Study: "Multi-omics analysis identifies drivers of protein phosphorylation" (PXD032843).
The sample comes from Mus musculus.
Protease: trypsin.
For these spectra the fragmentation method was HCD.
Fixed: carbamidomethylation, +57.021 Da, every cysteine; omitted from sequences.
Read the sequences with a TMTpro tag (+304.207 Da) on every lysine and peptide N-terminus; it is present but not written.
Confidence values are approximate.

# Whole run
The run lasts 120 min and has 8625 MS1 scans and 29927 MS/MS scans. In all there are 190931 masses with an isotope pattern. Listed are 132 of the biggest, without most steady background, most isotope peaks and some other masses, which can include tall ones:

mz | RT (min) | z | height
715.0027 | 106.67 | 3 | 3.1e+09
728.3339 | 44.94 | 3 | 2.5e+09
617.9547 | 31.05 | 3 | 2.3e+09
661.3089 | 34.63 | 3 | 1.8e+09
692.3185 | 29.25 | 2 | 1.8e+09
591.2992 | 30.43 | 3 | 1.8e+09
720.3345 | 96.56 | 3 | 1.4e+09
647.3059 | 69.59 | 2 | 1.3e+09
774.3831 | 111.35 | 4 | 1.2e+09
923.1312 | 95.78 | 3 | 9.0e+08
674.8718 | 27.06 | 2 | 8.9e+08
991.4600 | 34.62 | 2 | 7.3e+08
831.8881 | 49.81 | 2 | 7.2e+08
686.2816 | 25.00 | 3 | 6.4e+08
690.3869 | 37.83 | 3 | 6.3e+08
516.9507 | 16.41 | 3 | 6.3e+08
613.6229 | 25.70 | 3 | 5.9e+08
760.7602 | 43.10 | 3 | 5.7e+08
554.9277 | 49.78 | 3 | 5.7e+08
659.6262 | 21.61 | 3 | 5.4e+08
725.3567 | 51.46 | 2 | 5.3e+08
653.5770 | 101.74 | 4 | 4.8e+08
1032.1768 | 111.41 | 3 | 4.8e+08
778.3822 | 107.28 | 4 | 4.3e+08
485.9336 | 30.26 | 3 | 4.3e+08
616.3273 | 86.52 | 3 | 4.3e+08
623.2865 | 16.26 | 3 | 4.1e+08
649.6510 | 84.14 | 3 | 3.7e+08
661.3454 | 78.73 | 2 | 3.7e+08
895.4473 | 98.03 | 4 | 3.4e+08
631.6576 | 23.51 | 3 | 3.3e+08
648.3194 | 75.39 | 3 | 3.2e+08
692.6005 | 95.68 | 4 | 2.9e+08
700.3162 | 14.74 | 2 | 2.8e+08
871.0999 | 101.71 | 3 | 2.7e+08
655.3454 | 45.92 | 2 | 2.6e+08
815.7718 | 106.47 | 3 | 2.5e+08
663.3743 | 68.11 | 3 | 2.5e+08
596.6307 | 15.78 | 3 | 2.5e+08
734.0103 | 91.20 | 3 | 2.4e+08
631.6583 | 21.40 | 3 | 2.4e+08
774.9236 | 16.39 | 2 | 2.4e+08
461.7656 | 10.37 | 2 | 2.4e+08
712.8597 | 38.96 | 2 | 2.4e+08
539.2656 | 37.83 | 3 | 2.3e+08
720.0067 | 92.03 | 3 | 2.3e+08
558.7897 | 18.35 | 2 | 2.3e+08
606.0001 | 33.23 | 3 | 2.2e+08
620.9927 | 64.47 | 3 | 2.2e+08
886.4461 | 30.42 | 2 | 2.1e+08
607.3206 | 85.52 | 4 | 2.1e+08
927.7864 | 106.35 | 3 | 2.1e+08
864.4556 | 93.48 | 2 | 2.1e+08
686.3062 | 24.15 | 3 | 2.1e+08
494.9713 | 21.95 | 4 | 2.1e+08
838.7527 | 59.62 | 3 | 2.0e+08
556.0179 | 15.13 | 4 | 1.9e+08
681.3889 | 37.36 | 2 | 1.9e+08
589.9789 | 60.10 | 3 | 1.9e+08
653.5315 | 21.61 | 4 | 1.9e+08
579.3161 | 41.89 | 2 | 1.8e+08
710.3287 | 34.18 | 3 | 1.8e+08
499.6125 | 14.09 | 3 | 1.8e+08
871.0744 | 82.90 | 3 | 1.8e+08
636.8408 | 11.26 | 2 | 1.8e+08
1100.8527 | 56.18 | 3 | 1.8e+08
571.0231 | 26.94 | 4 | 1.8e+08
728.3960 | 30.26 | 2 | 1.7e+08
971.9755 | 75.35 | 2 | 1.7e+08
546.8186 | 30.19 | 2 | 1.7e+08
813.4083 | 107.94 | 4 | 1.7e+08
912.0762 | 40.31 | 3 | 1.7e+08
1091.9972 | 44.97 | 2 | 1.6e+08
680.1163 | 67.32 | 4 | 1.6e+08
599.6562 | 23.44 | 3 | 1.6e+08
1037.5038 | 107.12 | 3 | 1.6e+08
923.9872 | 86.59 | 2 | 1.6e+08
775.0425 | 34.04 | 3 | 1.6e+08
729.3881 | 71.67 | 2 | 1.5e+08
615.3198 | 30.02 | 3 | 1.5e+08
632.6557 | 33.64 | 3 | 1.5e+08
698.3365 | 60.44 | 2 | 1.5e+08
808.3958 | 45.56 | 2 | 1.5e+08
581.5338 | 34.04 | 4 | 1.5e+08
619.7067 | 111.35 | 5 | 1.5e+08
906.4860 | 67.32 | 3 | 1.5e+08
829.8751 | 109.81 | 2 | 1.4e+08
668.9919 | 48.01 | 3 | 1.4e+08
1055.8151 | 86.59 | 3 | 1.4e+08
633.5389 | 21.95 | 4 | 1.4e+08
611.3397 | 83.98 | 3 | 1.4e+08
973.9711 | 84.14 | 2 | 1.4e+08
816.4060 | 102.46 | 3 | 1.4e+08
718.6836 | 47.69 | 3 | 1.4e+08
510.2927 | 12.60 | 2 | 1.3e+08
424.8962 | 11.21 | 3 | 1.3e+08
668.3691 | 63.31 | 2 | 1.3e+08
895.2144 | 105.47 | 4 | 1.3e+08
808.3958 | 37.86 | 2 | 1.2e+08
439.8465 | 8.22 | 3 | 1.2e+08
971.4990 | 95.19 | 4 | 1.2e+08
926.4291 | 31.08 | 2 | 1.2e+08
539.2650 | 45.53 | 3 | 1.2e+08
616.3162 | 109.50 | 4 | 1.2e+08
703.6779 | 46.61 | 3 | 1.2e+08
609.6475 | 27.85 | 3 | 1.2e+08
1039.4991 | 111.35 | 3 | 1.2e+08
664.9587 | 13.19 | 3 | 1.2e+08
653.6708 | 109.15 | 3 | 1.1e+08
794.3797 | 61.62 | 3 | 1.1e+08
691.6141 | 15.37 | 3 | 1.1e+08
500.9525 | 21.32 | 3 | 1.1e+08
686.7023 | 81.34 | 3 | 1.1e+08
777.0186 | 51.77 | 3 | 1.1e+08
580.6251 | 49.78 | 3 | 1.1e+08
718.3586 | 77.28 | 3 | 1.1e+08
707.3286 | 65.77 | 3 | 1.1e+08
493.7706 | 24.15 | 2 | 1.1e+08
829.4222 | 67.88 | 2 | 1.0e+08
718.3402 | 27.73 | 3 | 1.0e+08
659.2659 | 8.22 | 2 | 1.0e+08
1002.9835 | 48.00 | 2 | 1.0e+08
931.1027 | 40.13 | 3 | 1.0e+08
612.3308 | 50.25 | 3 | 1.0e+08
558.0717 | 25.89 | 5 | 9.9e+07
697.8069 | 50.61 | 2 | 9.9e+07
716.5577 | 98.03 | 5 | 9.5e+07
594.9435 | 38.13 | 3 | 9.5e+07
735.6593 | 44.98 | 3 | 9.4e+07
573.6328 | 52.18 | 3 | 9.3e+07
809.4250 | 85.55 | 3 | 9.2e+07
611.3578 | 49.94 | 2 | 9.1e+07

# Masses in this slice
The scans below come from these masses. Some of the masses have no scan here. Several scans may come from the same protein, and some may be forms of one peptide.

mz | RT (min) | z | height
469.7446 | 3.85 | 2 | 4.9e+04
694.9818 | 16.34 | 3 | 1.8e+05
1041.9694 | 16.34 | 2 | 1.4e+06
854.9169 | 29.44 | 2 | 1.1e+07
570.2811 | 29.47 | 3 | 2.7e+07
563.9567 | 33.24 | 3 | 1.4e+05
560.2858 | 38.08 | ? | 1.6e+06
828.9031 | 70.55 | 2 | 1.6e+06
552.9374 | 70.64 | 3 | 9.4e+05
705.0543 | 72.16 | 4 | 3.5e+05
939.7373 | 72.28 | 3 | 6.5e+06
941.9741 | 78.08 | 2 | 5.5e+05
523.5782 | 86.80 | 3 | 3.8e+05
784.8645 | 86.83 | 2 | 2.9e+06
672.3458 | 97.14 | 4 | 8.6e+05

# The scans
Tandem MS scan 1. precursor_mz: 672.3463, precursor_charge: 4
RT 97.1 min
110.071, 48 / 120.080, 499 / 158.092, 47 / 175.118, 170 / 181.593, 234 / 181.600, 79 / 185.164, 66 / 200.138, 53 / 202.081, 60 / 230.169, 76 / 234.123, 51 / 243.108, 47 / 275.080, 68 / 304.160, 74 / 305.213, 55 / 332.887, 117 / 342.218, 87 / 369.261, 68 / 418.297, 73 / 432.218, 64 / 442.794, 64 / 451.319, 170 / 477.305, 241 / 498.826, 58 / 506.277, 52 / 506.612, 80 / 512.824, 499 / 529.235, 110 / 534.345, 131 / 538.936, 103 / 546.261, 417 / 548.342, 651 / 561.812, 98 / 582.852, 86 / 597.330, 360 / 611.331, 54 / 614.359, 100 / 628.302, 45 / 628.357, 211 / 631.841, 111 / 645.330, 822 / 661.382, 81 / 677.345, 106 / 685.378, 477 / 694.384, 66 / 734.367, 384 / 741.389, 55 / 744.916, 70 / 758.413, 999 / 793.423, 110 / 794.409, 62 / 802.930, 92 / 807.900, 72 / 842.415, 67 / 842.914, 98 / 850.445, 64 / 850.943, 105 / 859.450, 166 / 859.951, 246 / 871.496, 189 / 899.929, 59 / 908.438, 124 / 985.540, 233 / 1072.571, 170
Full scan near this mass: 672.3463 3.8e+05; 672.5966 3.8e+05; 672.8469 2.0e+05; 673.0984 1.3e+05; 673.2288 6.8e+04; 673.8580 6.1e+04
Suggested sequence: KFS(ph)AACNFSNILVNQER
Confidence in the match: 0.99
From: Endonuclease/exonuclease/phosphatase family domain-containing protein 1 (Eepd1, Q3TGW2)
Identified fragments: 175.118 y1 +R, 304.160 y2 +E, 432.218 y3 +Q, 546.261 y4 +N, 645.330 y5 +V, 758.413 y6 +L, 871.496 y7 +I, 985.540 y8 +N, 1072.571 y9 +S, 369.261 b1(2+) +K, 442.794 b2(2+) +F, 561.812 b4(2+) +S(ph)A, 597.330 b5(2+) +A, 677.345 b6(2+) +C, 734.367 b7(2+) +N, 807.900 b8(2+) +F, 908.438 b10(2+) +SN, 158.092 y1-NH3, 529.235 y4-NH3, 628.302 y5-NH3, 741.389 y6-NH3, 477.305 b3-H3PO4(2+), 512.824 b4-H3PO4(2+), 548.342 b5-H3PO4(2+), 628.357 b6-H3PO4(2+), 685.378 b7-H3PO4(2+), 842.415 b9-H2O(2+), 859.450 b10-H3PO4(2+), 899.929 b10-NH3(2+), 202.081 internal-SN, 243.108 internal-NQ, 275.080 internal-CN, 120.080 imm. F, 305.213 tag ion, 842.914 b9-H2O(2+) M+1, 859.951 b10-H3PO4(2+) M+1

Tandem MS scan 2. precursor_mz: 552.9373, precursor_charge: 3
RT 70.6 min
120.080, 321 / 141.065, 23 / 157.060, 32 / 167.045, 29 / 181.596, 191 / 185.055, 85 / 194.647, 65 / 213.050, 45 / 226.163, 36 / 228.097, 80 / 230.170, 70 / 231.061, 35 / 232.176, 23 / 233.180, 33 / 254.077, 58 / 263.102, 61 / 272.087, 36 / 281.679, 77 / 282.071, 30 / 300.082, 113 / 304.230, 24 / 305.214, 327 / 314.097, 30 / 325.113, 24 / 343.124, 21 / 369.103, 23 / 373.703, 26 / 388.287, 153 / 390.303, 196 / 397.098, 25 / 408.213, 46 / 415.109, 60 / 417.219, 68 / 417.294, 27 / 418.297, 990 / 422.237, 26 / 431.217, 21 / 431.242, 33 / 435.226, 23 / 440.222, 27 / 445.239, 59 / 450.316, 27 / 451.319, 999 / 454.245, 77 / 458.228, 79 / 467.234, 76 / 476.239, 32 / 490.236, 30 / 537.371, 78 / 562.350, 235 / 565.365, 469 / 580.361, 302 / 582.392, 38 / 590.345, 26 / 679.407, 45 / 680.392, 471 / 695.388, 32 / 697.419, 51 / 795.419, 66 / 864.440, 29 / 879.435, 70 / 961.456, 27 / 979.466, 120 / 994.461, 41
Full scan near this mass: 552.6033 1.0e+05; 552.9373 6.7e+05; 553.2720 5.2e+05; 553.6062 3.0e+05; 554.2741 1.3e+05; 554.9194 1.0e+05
Suggested sequence: LFDDS(ph)DEK
Confidence in the match: 0.99
From: 17S U2 SnRNP complex component HTATSF1 (Htatsf1, Q8BGC0)
Identified fragments: 451.319 y1 +K, 226.163 y1(2+), 580.361 y2 +E, 695.388 y3 +D, 418.297 b1 +L, 565.365 b2 +F, 680.392 b3 +D, 795.419 b4 +D, 562.350 y2-H2O, 281.679 y2-H2O(2+), 879.435 y5-H3PO4, 440.222 y5-H3PO4(2+), 994.461 y6-H3PO4, 864.440 b5-H3PO4, 979.466 b6-H3PO4, 390.303 a1, 537.371 a2, 231.061 internal-DD, 263.102 internal-FD, 120.080 imm. F, 305.214 tag ion

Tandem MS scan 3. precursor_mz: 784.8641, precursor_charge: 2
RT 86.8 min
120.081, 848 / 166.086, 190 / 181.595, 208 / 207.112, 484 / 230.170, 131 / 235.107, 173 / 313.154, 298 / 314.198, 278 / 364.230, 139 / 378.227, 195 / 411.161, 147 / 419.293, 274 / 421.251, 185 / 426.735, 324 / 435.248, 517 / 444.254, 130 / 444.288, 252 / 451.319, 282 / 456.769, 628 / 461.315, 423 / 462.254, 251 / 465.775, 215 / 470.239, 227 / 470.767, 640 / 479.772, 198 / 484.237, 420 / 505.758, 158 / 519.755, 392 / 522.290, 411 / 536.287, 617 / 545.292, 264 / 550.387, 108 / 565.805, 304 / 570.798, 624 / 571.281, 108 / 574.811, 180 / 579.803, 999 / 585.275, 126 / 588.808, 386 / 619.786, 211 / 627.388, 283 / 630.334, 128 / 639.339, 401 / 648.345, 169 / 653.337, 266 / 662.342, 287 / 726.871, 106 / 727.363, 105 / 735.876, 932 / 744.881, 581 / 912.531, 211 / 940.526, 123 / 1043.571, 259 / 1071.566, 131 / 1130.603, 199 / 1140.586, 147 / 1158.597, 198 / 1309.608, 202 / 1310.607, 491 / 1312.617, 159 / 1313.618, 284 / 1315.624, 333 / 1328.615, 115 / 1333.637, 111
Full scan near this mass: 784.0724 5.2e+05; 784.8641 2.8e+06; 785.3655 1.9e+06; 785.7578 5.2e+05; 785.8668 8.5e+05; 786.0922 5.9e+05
Suggested sequence: RPS(ph)QNAMSFF
Confidence in the match: 0.99
From: Oxysterol-binding protein-related protein 11 (Osbpl11, Q8CI95)
Identified fragments: 166.086 y1 +F, 313.154 y2 +F, 461.315 b1 +R, 484.237 b5(2+), 519.755 b6(2+) +A, 585.275 b7(2+) +M, 627.388 b3-H3PO4, 435.248 b5-H3PO4(2+), 940.526 b6-H3PO4, 470.767 b6-H3PO4(2+), 1071.566 b7-H3PO4, 536.287 b7-H3PO4(2+), 1158.597 b8-H3PO4, 579.803 b8-H3PO4(2+), 619.786 b8-H2O(2+), 653.337 b9-H3PO4(2+), 735.876 precursor-H3PO4(2+), 120.081 imm. F

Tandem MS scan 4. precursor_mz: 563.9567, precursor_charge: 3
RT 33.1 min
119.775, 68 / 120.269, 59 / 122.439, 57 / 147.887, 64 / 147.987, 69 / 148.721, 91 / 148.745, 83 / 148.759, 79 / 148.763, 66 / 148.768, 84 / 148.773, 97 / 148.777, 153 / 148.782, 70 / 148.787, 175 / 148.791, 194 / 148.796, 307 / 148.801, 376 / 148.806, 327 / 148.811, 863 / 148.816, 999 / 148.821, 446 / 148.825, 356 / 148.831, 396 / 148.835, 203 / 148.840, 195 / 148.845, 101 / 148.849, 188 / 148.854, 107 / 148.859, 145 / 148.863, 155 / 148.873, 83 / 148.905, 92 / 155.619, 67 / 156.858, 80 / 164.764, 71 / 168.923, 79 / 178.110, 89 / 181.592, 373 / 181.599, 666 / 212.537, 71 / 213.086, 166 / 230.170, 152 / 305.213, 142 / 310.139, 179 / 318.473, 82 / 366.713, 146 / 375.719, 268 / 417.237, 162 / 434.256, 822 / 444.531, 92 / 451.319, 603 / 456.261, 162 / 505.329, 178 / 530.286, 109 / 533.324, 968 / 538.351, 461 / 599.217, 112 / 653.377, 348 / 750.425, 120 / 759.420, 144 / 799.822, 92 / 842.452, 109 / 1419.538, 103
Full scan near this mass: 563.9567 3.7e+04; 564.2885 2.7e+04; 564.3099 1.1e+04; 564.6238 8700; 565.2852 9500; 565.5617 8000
Suggested sequence: EVPET(ph)PDSK
Confidence in the match: 0.99
From: 17S U2 SnRNP complex component HTATSF1 (Htatsf1, Q8BGC0)
Identified fragments: 451.319 y1 +K, 538.351 y2 +S, 653.377 y3 +D, 750.425 y4 +P, 375.719 y4(2+), 434.256 b1 +E, 533.324 b2 +V, 759.420 b4 +PE, 366.713 y4-H2O(2+), 417.237 y5-H3PO4(2+), 530.286 y7-H3PO4(2+), 842.452 b5-H3PO4, 505.329 a2, 305.213 tag ion

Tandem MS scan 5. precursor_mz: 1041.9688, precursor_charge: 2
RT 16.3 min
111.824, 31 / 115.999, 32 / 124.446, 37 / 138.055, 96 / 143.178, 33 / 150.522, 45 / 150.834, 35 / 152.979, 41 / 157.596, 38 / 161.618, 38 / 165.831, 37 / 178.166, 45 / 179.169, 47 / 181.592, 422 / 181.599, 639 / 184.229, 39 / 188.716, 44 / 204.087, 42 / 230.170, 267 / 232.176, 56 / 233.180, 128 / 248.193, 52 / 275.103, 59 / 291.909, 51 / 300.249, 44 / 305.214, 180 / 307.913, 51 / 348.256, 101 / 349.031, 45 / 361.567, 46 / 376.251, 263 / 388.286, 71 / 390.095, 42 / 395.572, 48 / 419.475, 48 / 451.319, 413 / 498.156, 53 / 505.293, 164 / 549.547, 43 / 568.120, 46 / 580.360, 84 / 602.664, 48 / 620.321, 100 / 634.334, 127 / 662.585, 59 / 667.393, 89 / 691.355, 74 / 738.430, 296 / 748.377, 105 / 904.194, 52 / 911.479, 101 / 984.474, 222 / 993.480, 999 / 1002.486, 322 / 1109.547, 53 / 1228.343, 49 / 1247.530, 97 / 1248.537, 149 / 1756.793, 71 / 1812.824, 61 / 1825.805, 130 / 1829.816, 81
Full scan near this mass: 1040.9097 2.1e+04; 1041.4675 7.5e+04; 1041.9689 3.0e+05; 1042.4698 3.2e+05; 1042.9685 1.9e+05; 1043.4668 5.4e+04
Suggested sequence: AEEGGES(ph)EGDASEK
Confidence in the match: 0.99
From: 17S U2 SnRNP complex component HTATSF1 (Htatsf1, Q8BGC0)
Identified fragments: 451.319 y1 +K, 580.360 y2 +E, 667.393 y3 +S, 738.430 y4 +A, 376.251 b1 +A, 505.293 b2 +E, 634.334 b3 +E, 691.355 b4 +G, 748.377 b5 +G, 1247.530 b10-H3PO4, 348.256 a1, 305.214 tag ion, 1248.537 b10-H3PO4 M+1

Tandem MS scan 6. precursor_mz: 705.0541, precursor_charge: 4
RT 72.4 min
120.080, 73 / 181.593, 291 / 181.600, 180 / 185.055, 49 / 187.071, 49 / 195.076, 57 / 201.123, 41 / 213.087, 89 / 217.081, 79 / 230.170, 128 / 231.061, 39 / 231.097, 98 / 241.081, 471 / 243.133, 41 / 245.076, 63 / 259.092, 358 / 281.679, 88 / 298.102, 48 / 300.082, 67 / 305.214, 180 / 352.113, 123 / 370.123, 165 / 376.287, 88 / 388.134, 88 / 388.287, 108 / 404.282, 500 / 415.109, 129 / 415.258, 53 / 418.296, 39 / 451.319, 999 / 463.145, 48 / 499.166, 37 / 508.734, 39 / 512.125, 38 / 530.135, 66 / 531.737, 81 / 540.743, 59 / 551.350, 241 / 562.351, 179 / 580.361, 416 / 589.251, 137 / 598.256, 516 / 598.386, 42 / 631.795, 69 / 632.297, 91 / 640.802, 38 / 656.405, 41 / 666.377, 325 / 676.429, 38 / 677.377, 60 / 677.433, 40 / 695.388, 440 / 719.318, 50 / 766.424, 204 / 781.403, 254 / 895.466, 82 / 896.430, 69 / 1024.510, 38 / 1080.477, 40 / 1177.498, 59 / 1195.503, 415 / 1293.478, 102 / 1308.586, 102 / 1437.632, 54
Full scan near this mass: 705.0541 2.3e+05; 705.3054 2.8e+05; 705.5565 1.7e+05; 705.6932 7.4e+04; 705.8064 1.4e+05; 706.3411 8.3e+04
Suggested sequence: VFDDDS(ph)DDIEEEEEADEK
Confidence in the match: 0.99
From: 17S U2 SnRNP complex component HTATSF1 (Htatsf1, Q8BGC0)
Identified fragments: 451.319 y1 +K, 580.361 y2 +E, 695.388 y3 +D, 766.424 y4 +A, 895.466 y5 +E, 1024.510 y6 +E, 404.282 b1 +V, 551.350 b2 +F, 666.377 b3 +D, 781.403 b4 +D, 896.430 b5 +D, 1293.478 b8 +S(ph)DD, 562.351 y2-H2O, 281.679 y2-H2O(2+), 677.377 y3-H2O, 1080.477 b7-H3PO4, 1195.503 b8-H3PO4, 1308.586 b9-H3PO4, 1437.632 b10-H3PO4, 376.287 a1, 187.071 internal-AD, 217.081 internal-DE-CO, 231.061 internal-DD, 231.097 internal-EE-CO, 241.081 internal-EE-H2O, 243.133 internal-IE, 245.076 internal-DE, 259.092 internal-EE, 370.123 internal-EEE-H2O, 388.134 internal-EEE, 120.080 imm. F, 305.214 tag ion

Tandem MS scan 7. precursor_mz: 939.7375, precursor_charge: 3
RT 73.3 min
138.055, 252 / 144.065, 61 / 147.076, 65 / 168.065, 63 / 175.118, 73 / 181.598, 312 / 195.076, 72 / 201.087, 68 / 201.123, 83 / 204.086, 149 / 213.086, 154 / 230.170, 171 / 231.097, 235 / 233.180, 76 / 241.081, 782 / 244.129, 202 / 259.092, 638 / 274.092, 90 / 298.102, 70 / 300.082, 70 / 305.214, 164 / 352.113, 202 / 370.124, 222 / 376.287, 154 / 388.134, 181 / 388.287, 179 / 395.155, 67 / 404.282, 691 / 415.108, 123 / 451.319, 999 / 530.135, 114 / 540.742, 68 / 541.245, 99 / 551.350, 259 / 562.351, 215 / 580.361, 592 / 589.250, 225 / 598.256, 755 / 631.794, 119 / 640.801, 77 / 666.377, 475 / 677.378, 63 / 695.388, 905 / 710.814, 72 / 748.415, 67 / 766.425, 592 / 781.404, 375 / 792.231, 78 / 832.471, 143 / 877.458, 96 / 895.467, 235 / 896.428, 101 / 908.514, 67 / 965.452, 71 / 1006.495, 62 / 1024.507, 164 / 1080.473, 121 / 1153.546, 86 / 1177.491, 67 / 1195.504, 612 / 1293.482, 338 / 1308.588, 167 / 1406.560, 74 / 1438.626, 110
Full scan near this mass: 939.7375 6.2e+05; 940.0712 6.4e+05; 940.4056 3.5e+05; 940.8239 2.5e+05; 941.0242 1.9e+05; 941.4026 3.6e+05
The same neutral mass as scan 6, in a different charge state. Recurring here: that scan's b5, b8, y1, y2, y3, y4, y5 and y6.
Suggested sequence: VFDDDS(ph)DDIEEEEEADEK
Confidence in the match: 0.99
From: 17S U2 SnRNP complex component HTATSF1 (Htatsf1, Q8BGC0)
Identified fragments: 451.319 y1 +K, 580.361 y2 +E, 695.388 y3 +D, 766.425 y4 +A, 895.467 y5 +E, 1024.507 y6 +E, 1153.546 y7 +E, 404.282 b1 +V, 551.350 b2 +F, 666.377 b3 +D, 781.404 b4 +D, 896.428 b5 +D, 1293.482 b8 +S(ph)DD, 1406.560 b9 +I, 562.351 y2-H2O, 677.378 y3-H2O, 748.415 y4-H2O, 877.458 y5-H2O, 1006.495 y6-H2O, 965.452 b6-H3PO4, 1080.473 b7-H3PO4, 1195.504 b8-H3PO4, 1308.588 b9-H3PO4, 376.287 a1, 201.087 internal-EA, 231.097 internal-EE-CO, 241.081 internal-EE-H2O, 259.092 internal-EE, 370.124 internal-EEE-H2O, 388.134 internal-EEE, 305.214 tag ion

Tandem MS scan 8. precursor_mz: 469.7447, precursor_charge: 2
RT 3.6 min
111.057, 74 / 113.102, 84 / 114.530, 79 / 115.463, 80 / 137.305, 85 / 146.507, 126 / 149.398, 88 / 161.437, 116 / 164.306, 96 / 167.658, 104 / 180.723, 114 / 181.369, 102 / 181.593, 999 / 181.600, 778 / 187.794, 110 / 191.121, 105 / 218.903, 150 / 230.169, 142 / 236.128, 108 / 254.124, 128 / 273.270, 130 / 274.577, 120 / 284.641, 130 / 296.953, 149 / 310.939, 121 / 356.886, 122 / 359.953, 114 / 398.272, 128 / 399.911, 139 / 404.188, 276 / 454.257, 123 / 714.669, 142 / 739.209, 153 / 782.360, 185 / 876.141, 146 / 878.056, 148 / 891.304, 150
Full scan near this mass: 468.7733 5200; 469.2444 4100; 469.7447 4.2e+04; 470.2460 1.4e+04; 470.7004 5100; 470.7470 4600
Suggested sequence: unidentified

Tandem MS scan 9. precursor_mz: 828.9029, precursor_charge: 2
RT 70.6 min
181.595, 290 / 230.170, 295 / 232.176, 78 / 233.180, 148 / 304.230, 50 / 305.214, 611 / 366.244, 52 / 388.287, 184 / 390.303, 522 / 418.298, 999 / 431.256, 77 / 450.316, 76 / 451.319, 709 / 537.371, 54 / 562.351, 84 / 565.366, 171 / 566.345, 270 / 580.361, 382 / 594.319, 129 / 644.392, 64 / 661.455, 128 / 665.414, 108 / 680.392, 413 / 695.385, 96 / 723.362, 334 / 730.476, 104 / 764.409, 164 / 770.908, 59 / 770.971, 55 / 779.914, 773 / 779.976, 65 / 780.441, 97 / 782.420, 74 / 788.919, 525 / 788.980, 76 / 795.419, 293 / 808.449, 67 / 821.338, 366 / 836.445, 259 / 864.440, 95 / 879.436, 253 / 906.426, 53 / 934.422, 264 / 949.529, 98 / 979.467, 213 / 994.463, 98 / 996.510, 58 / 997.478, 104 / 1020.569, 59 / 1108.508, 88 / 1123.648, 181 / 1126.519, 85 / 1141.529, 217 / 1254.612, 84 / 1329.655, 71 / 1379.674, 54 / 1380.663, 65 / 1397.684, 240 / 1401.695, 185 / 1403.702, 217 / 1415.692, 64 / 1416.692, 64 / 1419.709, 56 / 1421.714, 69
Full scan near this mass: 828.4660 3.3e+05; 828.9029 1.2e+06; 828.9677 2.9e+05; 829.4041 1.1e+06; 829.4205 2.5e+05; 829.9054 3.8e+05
The same neutral mass as scan 2, in a different charge state and at about the same time. The peaks in common include that scan's b1, b2, b3, b4, y1, y2 and y3.
Suggested sequence: LFDDS(ph)DEK
Confidence in the match: 0.99
From: 17S U2 SnRNP complex component HTATSF1 (Htatsf1, Q8BGC0)
Identified fragments: 451.319 y1 +K, 580.361 y2 +E, 695.385 y3 +D, 418.298 b1 +L, 565.366 b2 +F, 680.392 b3 +D, 795.419 b4 +D, 562.351 y2-H2O, 764.409 y4-H3PO4, 879.436 y5-H3PO4, 994.463 y6-H3PO4, 1141.529 y7-H3PO4, 864.440 b5-H3PO4, 979.467 b6-H3PO4, 1108.508 b7-H3PO4, 390.303 a1, 537.371 a2, 779.914 precursor-H3PO4(2+), 305.214 tag ion

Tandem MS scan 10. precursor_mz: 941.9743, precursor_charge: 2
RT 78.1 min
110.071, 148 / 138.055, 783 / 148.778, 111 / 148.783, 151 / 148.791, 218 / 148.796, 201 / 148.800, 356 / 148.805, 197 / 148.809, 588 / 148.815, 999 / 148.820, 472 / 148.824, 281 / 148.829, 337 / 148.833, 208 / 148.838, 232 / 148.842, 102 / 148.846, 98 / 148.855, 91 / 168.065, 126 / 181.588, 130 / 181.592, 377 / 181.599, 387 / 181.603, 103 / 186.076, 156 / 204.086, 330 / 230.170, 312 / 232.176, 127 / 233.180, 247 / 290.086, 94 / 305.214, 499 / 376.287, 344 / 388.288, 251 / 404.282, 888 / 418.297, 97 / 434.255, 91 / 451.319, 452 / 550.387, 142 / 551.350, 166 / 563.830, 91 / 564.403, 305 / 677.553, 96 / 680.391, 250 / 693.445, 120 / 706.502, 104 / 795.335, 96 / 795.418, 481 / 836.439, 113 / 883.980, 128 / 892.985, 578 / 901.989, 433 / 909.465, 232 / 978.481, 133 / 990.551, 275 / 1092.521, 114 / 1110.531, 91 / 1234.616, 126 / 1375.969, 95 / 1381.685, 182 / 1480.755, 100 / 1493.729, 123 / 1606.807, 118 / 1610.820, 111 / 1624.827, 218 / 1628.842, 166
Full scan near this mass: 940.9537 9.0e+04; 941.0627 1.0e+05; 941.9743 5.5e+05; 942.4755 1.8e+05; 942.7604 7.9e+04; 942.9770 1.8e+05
Suggested sequence: VFEDNS(ph)NEKL
Confidence in the match: 0.99
From: 17S U2 SnRNP complex component HTATSF1 (Htatsf1, Q8BGC0)
Identified fragments: 564.403 y2 +KL, 693.445 y3 +E, 404.282 b1 +V, 551.350 b2 +F, 680.391 b3 +E, 795.418 b4 +D, 909.465 b5 +N, 990.551 y6-H3PO4, 1234.616 y8-H3PO4, 1381.685 y9-H3PO4, 978.481 b6-H3PO4, 1092.521 b7-H3PO4, 376.287 a1, 892.985 precursor-H3PO4(2+), 305.214 tag ion

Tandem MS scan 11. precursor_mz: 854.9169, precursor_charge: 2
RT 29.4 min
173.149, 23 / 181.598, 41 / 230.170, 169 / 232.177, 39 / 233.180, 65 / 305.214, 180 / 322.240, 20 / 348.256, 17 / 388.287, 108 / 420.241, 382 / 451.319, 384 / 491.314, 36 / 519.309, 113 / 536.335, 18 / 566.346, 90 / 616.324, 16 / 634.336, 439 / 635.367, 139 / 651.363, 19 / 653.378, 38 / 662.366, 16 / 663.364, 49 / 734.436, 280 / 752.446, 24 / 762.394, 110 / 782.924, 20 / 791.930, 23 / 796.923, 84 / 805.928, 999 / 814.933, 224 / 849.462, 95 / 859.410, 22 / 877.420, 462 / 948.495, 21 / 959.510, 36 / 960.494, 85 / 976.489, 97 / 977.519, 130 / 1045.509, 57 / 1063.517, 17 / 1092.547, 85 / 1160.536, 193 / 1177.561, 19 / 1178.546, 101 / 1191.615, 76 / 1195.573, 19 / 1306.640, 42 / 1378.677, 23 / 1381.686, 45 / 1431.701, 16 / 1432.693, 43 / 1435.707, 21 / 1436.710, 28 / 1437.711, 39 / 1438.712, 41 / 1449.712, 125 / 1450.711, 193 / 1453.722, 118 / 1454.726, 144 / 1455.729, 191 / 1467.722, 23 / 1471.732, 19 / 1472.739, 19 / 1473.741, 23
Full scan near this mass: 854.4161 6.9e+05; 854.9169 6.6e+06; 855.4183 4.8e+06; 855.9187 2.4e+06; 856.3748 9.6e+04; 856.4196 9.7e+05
Suggested sequence: DVDQDVS(ph)DK
Confidence in the match: 0.99
From: 17S U2 SnRNP complex component HTATSF1 (Htatsf1, Q8BGC0)
Identified fragments: 451.319 y1 +K, 566.346 y2 +D, 420.241 b1 +D, 519.309 b2 +V, 634.336 b3 +D, 762.394 b4 +Q, 877.420 b5 +D, 976.489 b6 +V, 635.367 y3-H3PO4, 734.436 y4-H3PO4, 849.462 y5-H3PO4, 977.519 y6-H3PO4, 1092.547 y7-H3PO4, 1191.615 y8-H3PO4, 616.324 b3-H2O, 859.410 b5-H2O, 1045.509 b7-H3PO4, 1160.536 b8-H3PO4, 491.314 a2, 948.495 a6, 805.928 precursor-H3PO4(2+), 305.214 tag ion

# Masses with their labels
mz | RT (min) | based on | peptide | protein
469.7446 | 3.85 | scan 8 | not assigned | -
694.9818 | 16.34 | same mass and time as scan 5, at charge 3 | AEEGGES(ph)EGDASEK | Htatsf1
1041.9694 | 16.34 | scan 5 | AEEGGES(ph)EGDASEK | Htatsf1
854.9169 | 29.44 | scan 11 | DVDQDVS(ph)DK | Htatsf1
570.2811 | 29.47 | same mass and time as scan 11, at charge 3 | DVDQDVS(ph)DK | Htatsf1
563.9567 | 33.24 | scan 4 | EVPET(ph)PDSK | Htatsf1
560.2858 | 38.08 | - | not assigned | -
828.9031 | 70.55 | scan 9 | LFDDS(ph)DEK | Htatsf1
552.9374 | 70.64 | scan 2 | LFDDS(ph)DEK | Htatsf1
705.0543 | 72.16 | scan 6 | VFDDDS(ph)DDIEEEEEADEK | Htatsf1
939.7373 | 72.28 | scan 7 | VFDDDS(ph)DDIEEEEEADEK | Htatsf1
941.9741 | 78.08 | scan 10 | VFEDNS(ph)NEKL | Htatsf1
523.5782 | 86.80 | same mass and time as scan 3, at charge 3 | RPS(ph)QNAMSFF | Osbpl11
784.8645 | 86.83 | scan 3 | RPS(ph)QNAMSFF | Osbpl11
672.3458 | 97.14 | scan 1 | KFS(ph)AACNFSNILVNQER | Eepd1

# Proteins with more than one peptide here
- Scans 2, 4, 5, 6, 7, 9, 10 and 11: 6 peptides of 17S U2 SnRNP complex component HTATSF1 (Htatsf1, Q8BGC0). These scans cover residues 105-113, 435-448, 572-580, 640-657, 675-682 and 700-709 of its 757 residues.